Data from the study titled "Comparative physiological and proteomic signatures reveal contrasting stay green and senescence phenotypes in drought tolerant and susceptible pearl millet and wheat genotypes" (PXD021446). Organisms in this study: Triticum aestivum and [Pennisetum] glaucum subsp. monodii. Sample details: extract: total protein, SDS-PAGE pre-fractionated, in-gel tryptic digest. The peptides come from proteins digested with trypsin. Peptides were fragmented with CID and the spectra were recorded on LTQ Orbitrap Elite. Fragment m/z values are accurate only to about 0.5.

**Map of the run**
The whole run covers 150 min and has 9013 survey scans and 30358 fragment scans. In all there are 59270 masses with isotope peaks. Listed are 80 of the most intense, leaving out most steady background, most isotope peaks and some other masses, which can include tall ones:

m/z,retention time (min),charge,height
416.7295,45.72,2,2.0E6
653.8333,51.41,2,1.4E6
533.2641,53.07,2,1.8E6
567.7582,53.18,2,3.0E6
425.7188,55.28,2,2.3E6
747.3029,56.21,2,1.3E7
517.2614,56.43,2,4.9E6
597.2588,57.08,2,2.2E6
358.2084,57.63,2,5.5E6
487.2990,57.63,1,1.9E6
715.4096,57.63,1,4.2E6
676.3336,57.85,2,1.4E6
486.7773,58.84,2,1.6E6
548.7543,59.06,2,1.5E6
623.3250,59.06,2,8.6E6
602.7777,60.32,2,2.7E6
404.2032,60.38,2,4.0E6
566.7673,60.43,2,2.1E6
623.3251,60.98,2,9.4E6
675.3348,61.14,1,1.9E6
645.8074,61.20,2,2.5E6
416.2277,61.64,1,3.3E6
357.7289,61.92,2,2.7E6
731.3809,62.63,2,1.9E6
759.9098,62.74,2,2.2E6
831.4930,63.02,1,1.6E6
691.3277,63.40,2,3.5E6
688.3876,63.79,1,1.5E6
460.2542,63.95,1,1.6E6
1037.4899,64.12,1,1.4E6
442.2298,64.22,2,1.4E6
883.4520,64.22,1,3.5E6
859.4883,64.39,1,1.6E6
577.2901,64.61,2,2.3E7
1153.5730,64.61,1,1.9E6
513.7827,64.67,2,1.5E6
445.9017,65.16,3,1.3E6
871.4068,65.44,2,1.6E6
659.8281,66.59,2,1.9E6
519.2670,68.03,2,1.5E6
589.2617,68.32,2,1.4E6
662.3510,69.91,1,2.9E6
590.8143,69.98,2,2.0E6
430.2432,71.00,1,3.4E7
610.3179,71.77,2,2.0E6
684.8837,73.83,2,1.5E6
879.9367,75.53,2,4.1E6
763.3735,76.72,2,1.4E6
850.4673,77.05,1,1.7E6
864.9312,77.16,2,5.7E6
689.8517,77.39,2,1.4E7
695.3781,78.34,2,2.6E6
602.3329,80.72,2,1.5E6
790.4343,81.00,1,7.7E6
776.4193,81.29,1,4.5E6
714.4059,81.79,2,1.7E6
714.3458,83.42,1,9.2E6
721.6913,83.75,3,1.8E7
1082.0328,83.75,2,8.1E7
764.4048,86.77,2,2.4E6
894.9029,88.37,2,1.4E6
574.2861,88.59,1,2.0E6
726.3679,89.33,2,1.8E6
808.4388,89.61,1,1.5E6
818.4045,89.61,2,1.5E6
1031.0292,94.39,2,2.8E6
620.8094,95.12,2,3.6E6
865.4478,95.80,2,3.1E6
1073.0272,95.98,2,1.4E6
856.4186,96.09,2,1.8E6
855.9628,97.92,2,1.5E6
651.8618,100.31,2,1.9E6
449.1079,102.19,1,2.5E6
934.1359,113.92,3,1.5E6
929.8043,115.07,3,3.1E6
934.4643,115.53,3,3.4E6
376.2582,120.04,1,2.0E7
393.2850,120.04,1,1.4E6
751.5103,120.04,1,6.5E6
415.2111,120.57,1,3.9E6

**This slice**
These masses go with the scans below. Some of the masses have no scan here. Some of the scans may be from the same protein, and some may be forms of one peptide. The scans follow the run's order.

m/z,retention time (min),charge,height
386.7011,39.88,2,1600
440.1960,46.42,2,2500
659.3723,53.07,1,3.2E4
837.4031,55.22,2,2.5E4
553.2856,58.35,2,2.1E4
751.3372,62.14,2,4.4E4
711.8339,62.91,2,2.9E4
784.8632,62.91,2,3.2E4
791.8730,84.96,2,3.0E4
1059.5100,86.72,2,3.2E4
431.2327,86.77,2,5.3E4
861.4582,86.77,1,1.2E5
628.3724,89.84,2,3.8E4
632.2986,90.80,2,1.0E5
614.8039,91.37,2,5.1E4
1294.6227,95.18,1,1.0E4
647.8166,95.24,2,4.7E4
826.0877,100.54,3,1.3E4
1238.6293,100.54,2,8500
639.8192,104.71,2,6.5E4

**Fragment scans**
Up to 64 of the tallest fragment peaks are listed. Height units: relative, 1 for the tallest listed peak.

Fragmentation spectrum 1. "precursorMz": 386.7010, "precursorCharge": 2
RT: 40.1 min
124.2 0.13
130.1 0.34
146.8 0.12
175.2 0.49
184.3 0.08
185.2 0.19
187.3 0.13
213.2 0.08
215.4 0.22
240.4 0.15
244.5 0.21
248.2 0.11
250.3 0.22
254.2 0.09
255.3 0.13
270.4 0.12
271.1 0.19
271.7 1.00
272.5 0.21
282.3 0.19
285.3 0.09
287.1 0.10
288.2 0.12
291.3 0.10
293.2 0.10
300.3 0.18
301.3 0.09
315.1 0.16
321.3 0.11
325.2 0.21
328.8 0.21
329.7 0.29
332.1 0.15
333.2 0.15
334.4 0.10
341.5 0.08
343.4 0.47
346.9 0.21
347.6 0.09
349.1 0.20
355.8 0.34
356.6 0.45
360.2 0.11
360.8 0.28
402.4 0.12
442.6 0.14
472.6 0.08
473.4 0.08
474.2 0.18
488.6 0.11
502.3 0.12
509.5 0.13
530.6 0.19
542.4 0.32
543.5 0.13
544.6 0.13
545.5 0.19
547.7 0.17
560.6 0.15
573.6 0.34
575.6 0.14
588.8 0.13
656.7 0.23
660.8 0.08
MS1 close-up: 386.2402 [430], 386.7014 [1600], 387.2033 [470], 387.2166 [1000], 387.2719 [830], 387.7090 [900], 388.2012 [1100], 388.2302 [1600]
Marked peaks: none made
Best match: unknown

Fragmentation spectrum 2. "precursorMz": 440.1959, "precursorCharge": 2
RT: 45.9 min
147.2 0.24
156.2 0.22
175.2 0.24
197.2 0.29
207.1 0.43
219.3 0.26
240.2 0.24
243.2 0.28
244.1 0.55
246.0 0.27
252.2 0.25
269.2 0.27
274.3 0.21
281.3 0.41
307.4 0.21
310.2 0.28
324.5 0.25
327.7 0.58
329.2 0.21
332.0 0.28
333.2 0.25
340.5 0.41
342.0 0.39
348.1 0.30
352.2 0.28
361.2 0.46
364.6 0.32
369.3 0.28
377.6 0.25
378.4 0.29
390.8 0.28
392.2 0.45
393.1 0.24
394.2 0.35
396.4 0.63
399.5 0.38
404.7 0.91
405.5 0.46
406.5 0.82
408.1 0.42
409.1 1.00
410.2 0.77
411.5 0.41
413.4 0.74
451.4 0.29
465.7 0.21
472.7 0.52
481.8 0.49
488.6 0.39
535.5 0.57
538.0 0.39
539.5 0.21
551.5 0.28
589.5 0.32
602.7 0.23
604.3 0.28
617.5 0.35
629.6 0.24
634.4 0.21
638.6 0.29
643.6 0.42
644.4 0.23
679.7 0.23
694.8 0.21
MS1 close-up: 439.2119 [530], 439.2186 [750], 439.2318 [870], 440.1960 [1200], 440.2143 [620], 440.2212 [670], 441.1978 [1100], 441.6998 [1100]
Marked peaks: none made
Best match: unknown

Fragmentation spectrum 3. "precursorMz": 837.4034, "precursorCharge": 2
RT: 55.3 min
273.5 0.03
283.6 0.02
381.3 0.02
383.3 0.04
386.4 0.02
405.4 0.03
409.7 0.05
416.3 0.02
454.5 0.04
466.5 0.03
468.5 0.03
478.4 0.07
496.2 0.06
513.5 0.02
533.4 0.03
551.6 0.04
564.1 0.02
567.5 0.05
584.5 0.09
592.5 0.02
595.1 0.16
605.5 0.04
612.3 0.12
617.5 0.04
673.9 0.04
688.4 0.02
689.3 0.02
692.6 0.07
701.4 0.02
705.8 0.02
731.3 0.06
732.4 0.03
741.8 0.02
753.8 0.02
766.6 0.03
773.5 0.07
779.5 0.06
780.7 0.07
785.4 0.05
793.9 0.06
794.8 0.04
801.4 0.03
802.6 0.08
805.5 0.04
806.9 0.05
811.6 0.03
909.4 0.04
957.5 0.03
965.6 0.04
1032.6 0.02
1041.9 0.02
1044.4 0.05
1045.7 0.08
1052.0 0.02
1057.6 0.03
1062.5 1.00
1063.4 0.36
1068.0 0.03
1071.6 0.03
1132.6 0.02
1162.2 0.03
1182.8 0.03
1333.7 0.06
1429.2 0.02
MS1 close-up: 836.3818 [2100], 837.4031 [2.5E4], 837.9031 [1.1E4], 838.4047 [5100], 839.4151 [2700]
Marked peaks:
  513.5 b5
  584.5 a6
  595.1 b6-NH3
  605.5 y6
  612.3 b6
  766.6 b8
  779.5 y8
  1045.7 y11-NH3
  1062.5 y11
  1063.4 y11 isotope
Best match: LVEGNVPGESSGGENTK - high, 98%
Protein: Aspartyl aminopeptidase (CFC21_077609, A0A9R1HVX8, Triticum aestivum)

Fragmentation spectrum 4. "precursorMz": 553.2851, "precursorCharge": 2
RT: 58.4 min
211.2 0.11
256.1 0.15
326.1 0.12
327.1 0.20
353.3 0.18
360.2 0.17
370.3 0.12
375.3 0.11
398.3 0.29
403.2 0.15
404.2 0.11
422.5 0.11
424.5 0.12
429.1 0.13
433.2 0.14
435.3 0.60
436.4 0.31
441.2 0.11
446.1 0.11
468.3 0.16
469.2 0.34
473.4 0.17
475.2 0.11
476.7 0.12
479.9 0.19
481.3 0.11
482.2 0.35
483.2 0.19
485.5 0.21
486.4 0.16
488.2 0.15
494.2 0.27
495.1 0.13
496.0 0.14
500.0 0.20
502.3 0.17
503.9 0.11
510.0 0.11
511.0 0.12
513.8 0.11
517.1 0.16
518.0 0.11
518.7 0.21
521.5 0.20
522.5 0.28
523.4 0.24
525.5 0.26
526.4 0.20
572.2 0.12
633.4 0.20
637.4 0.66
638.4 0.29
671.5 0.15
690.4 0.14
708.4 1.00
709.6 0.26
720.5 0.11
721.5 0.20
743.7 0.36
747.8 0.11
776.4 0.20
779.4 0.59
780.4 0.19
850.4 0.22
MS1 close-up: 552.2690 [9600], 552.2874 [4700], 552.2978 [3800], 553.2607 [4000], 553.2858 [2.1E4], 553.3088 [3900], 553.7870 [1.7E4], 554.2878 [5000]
Marked peaks:
  327.1 b4
  398.3 b5
  435.3 y3
  469.2 b6
  482.2 y9(2+)
  637.4 y5
  638.4 y5 isotope
  708.4 y6
  779.4 y7
  780.4 y7 isotope
  850.4 y8
Best match: AALAAASDPYR - high, 99%
Protein: Uncharacterized protein (LOC123151752, A0A3B6RDU2, Triticum aestivum)

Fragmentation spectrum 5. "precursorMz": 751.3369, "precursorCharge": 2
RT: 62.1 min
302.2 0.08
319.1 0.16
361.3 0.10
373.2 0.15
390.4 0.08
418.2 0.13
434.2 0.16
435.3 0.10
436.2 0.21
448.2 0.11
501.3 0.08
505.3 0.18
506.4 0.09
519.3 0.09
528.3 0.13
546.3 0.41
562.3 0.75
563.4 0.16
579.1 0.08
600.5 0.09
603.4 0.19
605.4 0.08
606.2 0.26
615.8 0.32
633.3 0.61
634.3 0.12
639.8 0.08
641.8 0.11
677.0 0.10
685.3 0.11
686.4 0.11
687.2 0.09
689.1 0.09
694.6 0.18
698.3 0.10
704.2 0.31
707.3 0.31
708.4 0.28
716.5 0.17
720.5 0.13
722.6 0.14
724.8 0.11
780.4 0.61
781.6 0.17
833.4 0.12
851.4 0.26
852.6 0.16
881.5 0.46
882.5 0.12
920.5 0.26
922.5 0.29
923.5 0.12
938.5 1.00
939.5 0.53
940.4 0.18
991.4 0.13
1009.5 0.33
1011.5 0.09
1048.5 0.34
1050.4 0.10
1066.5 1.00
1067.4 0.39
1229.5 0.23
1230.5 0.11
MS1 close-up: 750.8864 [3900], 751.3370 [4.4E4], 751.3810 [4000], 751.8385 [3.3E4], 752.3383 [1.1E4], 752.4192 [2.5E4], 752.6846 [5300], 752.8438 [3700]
Marked peaks:
  302.2 y3-NH3
  319.1 y3
  418.2 b5-H2O
  434.2 y4
  436.2 b5
  505.3 y5
  546.3 b7-H2O
  562.3 y6
  563.4 y6 isotope
  633.3 y7
  634.3 y7 isotope
  694.6 y15(2+)
  780.4 y8
  781.6 y8 isotope
  851.4 b10-H2O
  881.5 y9
  882.5 y9 isotope
  920.5 y10-H2O
  922.5 b11-H2O
  923.5 b11-H2O isotope
  938.5 y10
  939.5 y10 isotope
  1009.5 y11
  1050.4 b13-H2O
  1066.5 y12
  1067.4 y12 isotope
  1229.5 y13
  1230.5 y13 isotope
Best match: GGSAYGAGTFAGADGSR - high, 99%
Protein: NAD(P)H dehydrogenase (quinone) (CFC21_099349, A0A9R1N1U8, Triticum aestivum)

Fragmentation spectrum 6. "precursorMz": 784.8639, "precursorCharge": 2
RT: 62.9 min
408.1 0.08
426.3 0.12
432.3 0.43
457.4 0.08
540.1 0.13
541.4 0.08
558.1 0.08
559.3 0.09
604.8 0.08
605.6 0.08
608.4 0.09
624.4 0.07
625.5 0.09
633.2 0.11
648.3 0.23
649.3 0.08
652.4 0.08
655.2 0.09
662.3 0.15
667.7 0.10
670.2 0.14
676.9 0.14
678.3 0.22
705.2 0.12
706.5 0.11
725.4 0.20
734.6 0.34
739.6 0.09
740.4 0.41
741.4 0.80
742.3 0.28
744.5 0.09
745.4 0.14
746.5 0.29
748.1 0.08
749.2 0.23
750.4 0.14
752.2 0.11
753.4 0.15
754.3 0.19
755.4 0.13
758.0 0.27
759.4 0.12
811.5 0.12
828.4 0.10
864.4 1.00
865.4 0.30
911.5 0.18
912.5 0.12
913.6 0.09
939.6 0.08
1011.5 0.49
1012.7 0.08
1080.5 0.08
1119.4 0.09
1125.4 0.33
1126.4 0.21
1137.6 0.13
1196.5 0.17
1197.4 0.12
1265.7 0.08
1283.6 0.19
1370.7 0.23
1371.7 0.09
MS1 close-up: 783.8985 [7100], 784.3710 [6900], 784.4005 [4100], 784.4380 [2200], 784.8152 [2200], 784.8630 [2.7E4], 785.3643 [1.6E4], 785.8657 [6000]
Marked peaks:
  432.3 y4
  540.1 b6-H2O
  558.1 b6
  648.3 y6
  649.3 y6 isotope
  705.2 b7
  734.6 y14(2+)
  864.4 y8
  865.4 y8 isotope
  1011.5 y9
  1119.4 b11-H2O
  1125.4 y10
  1126.4 y10 isotope
  1137.6 b11
  1196.5 y11
  1197.4 y11 isotope
  1265.7 y12-H2O
  1283.6 y12
  1370.7 y13
  1371.7 y13 isotope
Best match: TPSSANFSETDGISR - high, 99%
Protein: Anthranilate phosphoribosyltransferase (LOC123143584, A0A3B6QAU2, Triticum aestivum)

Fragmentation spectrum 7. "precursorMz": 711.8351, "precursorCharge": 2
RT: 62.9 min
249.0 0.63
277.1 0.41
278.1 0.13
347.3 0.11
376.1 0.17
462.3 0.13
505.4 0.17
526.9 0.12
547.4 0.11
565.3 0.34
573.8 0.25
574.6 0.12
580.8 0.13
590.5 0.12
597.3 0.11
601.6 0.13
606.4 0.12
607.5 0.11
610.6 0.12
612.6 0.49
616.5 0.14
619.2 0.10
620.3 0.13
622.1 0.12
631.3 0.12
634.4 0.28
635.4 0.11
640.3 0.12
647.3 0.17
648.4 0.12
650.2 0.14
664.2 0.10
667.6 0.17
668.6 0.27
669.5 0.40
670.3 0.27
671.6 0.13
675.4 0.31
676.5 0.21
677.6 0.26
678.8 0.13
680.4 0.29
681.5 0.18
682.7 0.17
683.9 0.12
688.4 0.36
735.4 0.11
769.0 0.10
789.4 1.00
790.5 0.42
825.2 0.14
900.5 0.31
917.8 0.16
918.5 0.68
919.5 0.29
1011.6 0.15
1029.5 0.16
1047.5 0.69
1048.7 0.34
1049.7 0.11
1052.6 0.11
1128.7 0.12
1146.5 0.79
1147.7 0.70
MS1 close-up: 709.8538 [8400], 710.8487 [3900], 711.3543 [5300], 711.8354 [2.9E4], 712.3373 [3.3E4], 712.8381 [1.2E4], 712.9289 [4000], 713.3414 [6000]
Marked peaks:
  277.1 b2
  347.3 y3
  376.1 b3
  462.3 y4
  505.4 b4
  573.8 y10(2+)
  606.4 a5
  616.5 b5-H2O
  634.4 b5
  635.4 b5 isotope
  688.4 y6
  735.4 b6
  789.4 y7
  790.5 y7 isotope
  918.5 y8
  919.5 y8 isotope
  1029.5 y9-H2O
  1047.5 y9
  1048.7 y9 isotope
  1146.5 y10
Best match: YIVEETPEDAEK - high, 99%
Protein: SIT4 phosphatase-associated family protein (LOC123190461, A0A3B6B4J2, Triticum aestivum)

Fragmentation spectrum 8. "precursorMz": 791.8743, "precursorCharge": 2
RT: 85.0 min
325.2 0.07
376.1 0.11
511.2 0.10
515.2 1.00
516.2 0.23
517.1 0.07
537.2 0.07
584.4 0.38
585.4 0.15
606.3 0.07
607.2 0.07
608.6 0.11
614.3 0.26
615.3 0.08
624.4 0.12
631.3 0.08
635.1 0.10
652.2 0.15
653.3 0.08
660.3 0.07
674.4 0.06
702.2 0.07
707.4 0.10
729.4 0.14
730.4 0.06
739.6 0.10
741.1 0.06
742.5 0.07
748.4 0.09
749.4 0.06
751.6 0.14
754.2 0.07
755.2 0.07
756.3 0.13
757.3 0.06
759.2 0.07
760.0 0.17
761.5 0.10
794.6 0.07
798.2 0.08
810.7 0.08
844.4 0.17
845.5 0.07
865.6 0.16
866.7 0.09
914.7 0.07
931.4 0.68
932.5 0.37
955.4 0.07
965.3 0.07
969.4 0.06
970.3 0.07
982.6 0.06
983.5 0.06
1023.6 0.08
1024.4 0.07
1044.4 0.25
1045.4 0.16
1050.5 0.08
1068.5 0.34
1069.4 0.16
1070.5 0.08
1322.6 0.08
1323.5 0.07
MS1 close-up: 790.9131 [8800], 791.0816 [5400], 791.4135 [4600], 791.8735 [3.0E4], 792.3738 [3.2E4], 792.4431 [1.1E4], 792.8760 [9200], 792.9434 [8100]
Marked peaks:
  376.1 b3
  511.2 a4
  515.2 y4
  516.2 y4 isotope
  614.3 y5
  615.3 y5 isotope
  652.2 b5
  653.3 b5 isotope
  729.4 y6
  730.4 y6 isotope
  844.4 y7
  845.5 y7 isotope
  931.4 y8
  932.5 y8 isotope
  969.4 b8
  1044.4 y9
  1045.4 y9 isotope
  1050.5 b9-H2O
  1068.5 b9
  1069.4 b9 isotope
  1322.6 y11
  1323.5 y11 isotope
Best match: LFDYISDDVPNER - high, 99%
Protein: DNA-directed RNA polymerases I and III subunit RPAC1 (CFC21_012099, A0A9R1DPN6, Triticum aestivum)

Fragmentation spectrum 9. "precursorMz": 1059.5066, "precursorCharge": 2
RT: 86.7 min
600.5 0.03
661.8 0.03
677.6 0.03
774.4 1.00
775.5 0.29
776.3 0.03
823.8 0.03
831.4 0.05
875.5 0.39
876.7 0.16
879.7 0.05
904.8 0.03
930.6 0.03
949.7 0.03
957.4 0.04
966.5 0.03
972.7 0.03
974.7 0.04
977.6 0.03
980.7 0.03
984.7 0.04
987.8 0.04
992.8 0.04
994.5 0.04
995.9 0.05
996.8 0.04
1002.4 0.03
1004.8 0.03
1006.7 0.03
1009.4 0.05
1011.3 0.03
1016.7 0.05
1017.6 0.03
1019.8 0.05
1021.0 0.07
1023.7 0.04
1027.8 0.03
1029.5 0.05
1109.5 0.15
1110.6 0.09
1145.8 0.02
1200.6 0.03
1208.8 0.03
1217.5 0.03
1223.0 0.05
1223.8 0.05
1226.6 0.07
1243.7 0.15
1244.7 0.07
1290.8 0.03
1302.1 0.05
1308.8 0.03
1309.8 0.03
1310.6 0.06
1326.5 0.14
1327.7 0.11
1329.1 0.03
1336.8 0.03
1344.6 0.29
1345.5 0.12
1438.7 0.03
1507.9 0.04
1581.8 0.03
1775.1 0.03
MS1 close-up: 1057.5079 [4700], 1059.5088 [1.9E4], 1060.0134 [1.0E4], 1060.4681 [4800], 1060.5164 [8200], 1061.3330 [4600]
Marked peaks: none made
Best match: unidentified

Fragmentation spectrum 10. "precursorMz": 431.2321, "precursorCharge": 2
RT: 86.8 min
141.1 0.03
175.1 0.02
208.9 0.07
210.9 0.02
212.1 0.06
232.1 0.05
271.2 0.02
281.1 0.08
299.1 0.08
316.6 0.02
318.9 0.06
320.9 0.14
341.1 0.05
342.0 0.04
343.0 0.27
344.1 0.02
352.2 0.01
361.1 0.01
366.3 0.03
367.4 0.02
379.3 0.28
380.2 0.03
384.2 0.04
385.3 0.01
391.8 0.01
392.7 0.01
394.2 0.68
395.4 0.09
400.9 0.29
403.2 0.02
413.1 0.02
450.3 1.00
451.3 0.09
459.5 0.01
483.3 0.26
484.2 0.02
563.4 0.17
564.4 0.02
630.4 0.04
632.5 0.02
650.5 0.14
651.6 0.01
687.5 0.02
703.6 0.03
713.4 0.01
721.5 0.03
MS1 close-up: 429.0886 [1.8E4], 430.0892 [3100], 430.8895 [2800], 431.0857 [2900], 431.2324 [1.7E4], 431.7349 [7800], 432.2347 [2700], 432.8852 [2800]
Marked peaks:
  141.1 b1
  175.1 y1
  212.1 b2
  232.1 y2
  281.1 b3-H2O
  299.1 b3
  379.3 y3
  380.2 y3 isotope
  394.2 b4-H2O
  395.4 b4-H2O isotope
  450.3 y4
  451.3 y4 isotope
  483.3 b5
  484.2 b5 isotope
  563.4 y5
  564.4 y5 isotope
  630.4 b6
  632.5 y6-H2O
  650.5 y6
  651.6 y6 isotope
  687.5 b7
  703.6 y7-H2O
  721.5 y7
Best match: [Carbamyl]-PASIAFGR - fairly high, 85%
Protein: Delta tonoplast intrinsic protein TIP2;3 (CFC21_098380, A0A9R1LWN5, Triticum aestivum)

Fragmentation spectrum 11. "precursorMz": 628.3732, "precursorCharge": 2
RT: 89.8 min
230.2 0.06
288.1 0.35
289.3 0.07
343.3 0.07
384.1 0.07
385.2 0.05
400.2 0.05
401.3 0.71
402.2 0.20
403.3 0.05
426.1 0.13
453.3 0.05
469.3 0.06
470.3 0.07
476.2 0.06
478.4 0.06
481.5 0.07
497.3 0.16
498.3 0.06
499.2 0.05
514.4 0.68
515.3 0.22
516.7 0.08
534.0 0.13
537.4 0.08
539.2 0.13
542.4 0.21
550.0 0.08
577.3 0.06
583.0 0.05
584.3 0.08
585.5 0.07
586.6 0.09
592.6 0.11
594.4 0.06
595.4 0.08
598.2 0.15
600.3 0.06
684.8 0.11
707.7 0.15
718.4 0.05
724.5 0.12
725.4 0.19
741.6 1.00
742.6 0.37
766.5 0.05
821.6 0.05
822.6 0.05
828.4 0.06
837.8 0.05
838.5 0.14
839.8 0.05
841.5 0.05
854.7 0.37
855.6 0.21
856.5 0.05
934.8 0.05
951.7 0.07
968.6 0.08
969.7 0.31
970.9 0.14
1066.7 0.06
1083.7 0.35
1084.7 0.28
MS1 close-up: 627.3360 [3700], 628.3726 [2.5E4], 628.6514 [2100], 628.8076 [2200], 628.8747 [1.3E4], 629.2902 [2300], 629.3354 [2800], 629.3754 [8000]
Marked peaks:
  288.1 y2
  401.3 y3
  402.2 y3 isotope
  497.3 b4-NH3
  498.3 b4-NH3 isotope
  514.4 y4 or b4
  595.4 b5-H2O
  724.5 b6-H2O or y6-H2O
  725.4 b6-NH3
  838.5 b7-NH3
  968.6 b8
  969.7 y8
Best match: DK[Carbamyl]VQVELLLR - medium, 65%; alternatively [Carbamyl]-DKVQVELLLR - very low, 20%
The fragments leave the site open.
Protein: SIT4 phosphatase-associated family protein (LOC123190461, A0A3B6B4J2, Triticum aestivum)

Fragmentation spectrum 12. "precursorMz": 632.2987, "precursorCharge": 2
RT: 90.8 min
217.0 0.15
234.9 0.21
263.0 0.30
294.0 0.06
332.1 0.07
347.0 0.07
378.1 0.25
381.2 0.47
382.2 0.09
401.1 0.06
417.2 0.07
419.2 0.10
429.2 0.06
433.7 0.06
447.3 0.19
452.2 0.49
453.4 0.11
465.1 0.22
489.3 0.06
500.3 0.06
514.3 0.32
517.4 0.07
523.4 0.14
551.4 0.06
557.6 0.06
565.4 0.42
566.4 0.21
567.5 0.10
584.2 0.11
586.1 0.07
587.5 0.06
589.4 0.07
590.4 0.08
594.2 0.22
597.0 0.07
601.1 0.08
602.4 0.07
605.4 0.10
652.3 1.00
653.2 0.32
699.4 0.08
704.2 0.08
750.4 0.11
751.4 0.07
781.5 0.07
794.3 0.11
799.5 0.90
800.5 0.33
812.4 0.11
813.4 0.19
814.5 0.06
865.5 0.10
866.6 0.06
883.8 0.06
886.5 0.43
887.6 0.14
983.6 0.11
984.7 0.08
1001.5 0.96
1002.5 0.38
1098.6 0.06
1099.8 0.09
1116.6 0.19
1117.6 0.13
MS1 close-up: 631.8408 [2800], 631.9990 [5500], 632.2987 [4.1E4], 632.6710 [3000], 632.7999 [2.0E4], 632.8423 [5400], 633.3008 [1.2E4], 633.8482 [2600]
Marked peaks:
  263.0 b2
  378.1 b3
  381.2 y3
  382.2 y3 isotope
  447.3 b4-H2O
  452.2 y4
  465.1 b4
  565.4 y5
  584.2 a5
  594.2 b5-H2O
  652.3 y6
  653.2 y6 isotope
  699.4 b6
  781.5 y7-H2O
  794.3 b7-H2O
  799.5 y7
  800.5 y7 isotope
  812.4 b7
  886.5 y8
  887.6 y8 isotope
  1001.5 y9
  1002.5 y9 isotope
  1098.6 y10-H2O
  1116.6 y10
  1117.6 y10 isotope
Best match: FDDSFSLASFK - high, 99%
Protein: Delta tonoplast intrinsic protein TIP2;3 (CFC21_098380, A0A9R1LWN5, Triticum aestivum)

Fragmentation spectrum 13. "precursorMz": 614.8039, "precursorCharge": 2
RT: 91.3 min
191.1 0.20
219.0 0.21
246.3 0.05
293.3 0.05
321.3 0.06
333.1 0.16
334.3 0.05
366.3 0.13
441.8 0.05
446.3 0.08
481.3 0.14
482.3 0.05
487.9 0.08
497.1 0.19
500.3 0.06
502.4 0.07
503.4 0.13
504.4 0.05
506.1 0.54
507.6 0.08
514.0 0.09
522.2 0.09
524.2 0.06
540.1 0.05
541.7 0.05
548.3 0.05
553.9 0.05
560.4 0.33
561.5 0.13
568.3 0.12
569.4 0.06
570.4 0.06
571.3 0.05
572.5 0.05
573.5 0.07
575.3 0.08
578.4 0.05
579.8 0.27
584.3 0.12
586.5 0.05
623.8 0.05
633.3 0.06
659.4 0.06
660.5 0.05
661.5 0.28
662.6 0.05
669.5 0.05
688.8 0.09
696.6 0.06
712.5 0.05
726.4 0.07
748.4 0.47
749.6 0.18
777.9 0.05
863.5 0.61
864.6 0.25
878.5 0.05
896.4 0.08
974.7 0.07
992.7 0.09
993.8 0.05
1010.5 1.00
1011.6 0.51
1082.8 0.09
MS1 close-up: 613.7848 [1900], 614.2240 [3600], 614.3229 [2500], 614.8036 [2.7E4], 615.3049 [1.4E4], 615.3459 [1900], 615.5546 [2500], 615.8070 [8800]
Marked peaks:
  191.1 a2
  333.1 y2
  366.3 b3
  446.3 y3
  481.3 b4
  482.3 b4 isotope
  503.4 y4
  504.4 y4 isotope
  506.1 y9(2+)
  560.4 y5
  561.5 y5 isotope
  568.3 b5
  569.4 b5 isotope
  661.5 y6
  662.6 y6 isotope
  726.4 b7
  748.4 y7
  749.6 y7 isotope
  863.5 y8
  864.6 y8 isotope
  878.5 b9-H2O
  896.4 b9
  1010.5 y9
  1011.6 y9 isotope
Best match: AFFDSTGGLWK - high, 99%
Protein: NAD(P)H dehydrogenase (quinone) (CFC21_099349, A0A9R1N1U8, Triticum aestivum)

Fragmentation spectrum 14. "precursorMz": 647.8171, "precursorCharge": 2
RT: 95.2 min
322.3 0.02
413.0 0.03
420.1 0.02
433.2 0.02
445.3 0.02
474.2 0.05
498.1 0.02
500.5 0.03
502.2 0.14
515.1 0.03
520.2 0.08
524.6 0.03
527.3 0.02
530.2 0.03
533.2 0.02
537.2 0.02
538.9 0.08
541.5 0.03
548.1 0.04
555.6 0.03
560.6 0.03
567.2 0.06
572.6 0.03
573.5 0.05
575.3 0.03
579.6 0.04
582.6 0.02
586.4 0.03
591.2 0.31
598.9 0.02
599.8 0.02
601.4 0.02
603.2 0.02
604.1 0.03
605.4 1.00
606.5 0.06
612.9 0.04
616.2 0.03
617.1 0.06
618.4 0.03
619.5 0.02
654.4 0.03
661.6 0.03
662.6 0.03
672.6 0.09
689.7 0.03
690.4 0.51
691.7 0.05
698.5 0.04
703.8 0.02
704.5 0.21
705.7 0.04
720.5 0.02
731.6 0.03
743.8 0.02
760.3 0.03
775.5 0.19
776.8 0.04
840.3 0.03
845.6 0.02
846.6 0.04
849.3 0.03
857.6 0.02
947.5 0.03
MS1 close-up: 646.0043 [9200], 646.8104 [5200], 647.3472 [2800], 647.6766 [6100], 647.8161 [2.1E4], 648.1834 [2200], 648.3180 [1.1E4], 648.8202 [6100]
Marked peaks:
  502.2 b5-H2O
  520.2 b5
  591.2 b6
  605.4 y4
  606.5 y4 isotope
  690.4 b7
  704.5 y5
  775.5 y6
  947.5 y8
Best match: [Acetyl]-SAM[Oxidation]TAAVPFWR - high, 99%
Protein: ATP synthase subunit epsilon, mitochondrial (CFC21_048083, A0A9R1FYT8, Triticum aestivum)

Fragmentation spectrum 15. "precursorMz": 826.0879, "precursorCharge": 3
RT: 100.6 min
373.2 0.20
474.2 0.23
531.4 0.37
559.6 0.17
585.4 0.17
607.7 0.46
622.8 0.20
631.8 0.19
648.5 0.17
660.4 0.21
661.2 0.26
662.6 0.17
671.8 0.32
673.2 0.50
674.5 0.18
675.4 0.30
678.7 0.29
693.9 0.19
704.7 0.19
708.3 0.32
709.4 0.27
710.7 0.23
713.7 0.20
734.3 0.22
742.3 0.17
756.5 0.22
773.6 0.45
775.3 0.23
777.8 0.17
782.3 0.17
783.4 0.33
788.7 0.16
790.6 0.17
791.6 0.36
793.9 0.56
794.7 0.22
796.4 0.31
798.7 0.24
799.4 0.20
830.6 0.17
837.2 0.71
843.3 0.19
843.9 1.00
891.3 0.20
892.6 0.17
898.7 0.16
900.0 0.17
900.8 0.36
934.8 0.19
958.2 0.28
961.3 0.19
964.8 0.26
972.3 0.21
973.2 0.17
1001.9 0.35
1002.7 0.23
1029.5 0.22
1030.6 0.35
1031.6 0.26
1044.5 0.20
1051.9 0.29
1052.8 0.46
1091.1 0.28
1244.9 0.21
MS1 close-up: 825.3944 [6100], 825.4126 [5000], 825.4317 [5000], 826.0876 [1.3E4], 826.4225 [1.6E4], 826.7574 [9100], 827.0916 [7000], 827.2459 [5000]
Marked peaks:
  373.2 y3
  474.2 y4
  531.4 y5
  607.7 b12(2+)
  631.8 y12(2+)
  660.4 y6-H2O
  673.2 b6
  708.3 b14(2+)
  756.5 b7-H2O or b15-H2O(2+)
  791.6 y7
  793.9 b16(2+)
  843.9 b17(2+)
  900.0 b18(2+)
  964.8 b19-H2O(2+)
  1001.9 b20(2+)
  1030.6 b10
  1031.6 b10 isotope
  1052.8 b21(2+)
Best match: [Gln->pyro-Glu]-QDHPVITAGQLAEADGVLFGTPTR - fairly high, 90%
Protein: NAD(P)H dehydrogenase (quinone) (CFC21_099349, A0A9R1N1U8, Triticum aestivum)

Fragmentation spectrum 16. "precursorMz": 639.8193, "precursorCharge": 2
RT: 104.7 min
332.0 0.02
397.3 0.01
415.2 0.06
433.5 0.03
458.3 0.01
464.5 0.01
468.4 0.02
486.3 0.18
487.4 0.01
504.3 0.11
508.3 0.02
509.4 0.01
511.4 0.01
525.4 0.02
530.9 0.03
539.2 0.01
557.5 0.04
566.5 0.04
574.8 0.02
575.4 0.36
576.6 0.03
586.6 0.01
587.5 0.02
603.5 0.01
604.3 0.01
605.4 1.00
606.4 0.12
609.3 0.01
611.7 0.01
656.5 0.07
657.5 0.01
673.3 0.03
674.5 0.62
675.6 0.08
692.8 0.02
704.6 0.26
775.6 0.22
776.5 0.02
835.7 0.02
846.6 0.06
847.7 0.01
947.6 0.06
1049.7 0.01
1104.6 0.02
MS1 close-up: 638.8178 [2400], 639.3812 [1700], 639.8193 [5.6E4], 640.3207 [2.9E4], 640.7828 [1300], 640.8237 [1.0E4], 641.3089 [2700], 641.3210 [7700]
Against scan 14, the neutral mass is about 16.00 Da lighter. Recurring here: scan 14's y4, y5, y6 and y8. Shifted by that mass: scan 14's b5 to 504.3, b6 to 575.4, b7 to 674.5.
Marked peaks:
  415.2 b4-H2O
  433.5 b4
  486.3 b5-H2O
  487.4 b5-H2O isotope
  504.3 b5
  530.9 y9-H2O(2+)
  557.5 b6-H2O
  566.5 y10-H2O(2+)
  575.4 b6
  605.4 y4
  606.4 y4 isotope
  656.5 b7-H2O
  657.5 b7-H2O isotope
  674.5 b7
  675.6 b7 isotope
  704.6 y5
  775.6 y6
  776.5 y6 isotope
  846.6 y7
  847.7 y7 isotope
  947.6 y8
  1104.6 b10
Best match: [Acetyl]-SAMTAAVPFWR - high, 99%
Protein: ATP synthase subunit epsilon, mitochondrial (CFC21_048083, A0A9R1FYT8, Triticum aestivum)

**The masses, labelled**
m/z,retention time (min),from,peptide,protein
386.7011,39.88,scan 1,unknown,-
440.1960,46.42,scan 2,unknown,-
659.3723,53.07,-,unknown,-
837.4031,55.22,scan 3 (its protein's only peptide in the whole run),LVEGNVPGESSGGENTK,Aspartyl aminopeptidase (A0A9R1HVX8) (rests on one peptide)
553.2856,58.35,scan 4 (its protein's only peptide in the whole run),AALAAASDPYR,Uncharacterized protein (A0A3B6RDU2) (rests on one peptide)
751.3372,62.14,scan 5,GGSAYGAGTFAGADGSR,NAD(P)H dehydrogenase (quinone) (A0A9R1N1U8)
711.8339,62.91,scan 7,YIVEETPEDAEK,SIT4 phosphatase-associated family protein (A0A3B6B4J2)
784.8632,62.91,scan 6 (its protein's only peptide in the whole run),TPSSANFSETDGISR,Anthranilate phosphoribosyltransferase (A0A3B6QAU2) (rests on one peptide)
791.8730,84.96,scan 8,LFDYISDDVPNER,DNA-directed RNA polymerases I and III subunit RPAC1 (A0A9R1DPN6)
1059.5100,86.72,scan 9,unknown,-
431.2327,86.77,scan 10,[Carbamyl]-PASIAFGR,Delta tonoplast intrinsic protein TIP2;3 (A0A9R1LWN5)
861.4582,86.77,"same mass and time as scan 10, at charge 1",[Carbamyl]-PASIAFGR,Delta tonoplast intrinsic protein TIP2;3 (A0A9R1LWN5)
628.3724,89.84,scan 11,DK[Carbamyl]VQVELLLR (site uncertain),SIT4 phosphatase-associated family protein (A0A3B6B4J2)
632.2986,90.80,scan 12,FDDSFSLASFK,Delta tonoplast intrinsic protein TIP2;3 (A0A9R1LWN5)
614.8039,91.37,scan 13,AFFDSTGGLWK,NAD(P)H dehydrogenase (quinone) (A0A9R1N1U8)
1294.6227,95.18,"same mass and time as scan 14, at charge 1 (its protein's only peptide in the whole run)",[Acetyl]-SAM[Oxidation]TAAVPFWR,"ATP synthase subunit epsilon, mitochondrial (A0A9R1FYT8) (rests on one peptide)"
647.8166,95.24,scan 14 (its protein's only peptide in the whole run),[Acetyl]-SAM[Oxidation]TAAVPFWR,"ATP synthase subunit epsilon, mitochondrial (A0A9R1FYT8) (rests on one peptide)"
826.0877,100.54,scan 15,[Gln->pyro-Glu]-QDHPVITAGQLAEADGVLFGTPTR,NAD(P)H dehydrogenase (quinone) (A0A9R1N1U8)
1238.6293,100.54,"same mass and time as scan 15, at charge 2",[Gln->pyro-Glu]-QDHPVITAGQLAEADGVLFGTPTR,NAD(P)H dehydrogenase (quinone) (A0A9R1N1U8)
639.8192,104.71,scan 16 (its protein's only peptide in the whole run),[Acetyl]-SAMTAAVPFWR,"ATP synthase subunit epsilon, mitochondrial (A0A9R1FYT8) (rests on one peptide)"

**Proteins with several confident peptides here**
- Scans 5, 13 and 15: 3 peptides of NAD(P)H dehydrogenase (quinone) (CFC21_099349, A0A9R1N1U8, Triticum aestivum). These scans cover residues 59-82, 92-102 and 161-177 of its 204 residues.
- Scans 7 and 11: 2 peptides of SIT4 phosphatase-associated family protein (LOC123190461, A0A3B6B4J2, Triticum aestivum). These scans cover residues 51-72 of its 783 residues.
- Scans 10 and 12: 2 peptides of Delta tonoplast intrinsic protein TIP2;3 (CFC21_098380, A0A9R1LWN5, Triticum aestivum). These scans cover residues 2-20 of its 248 residues.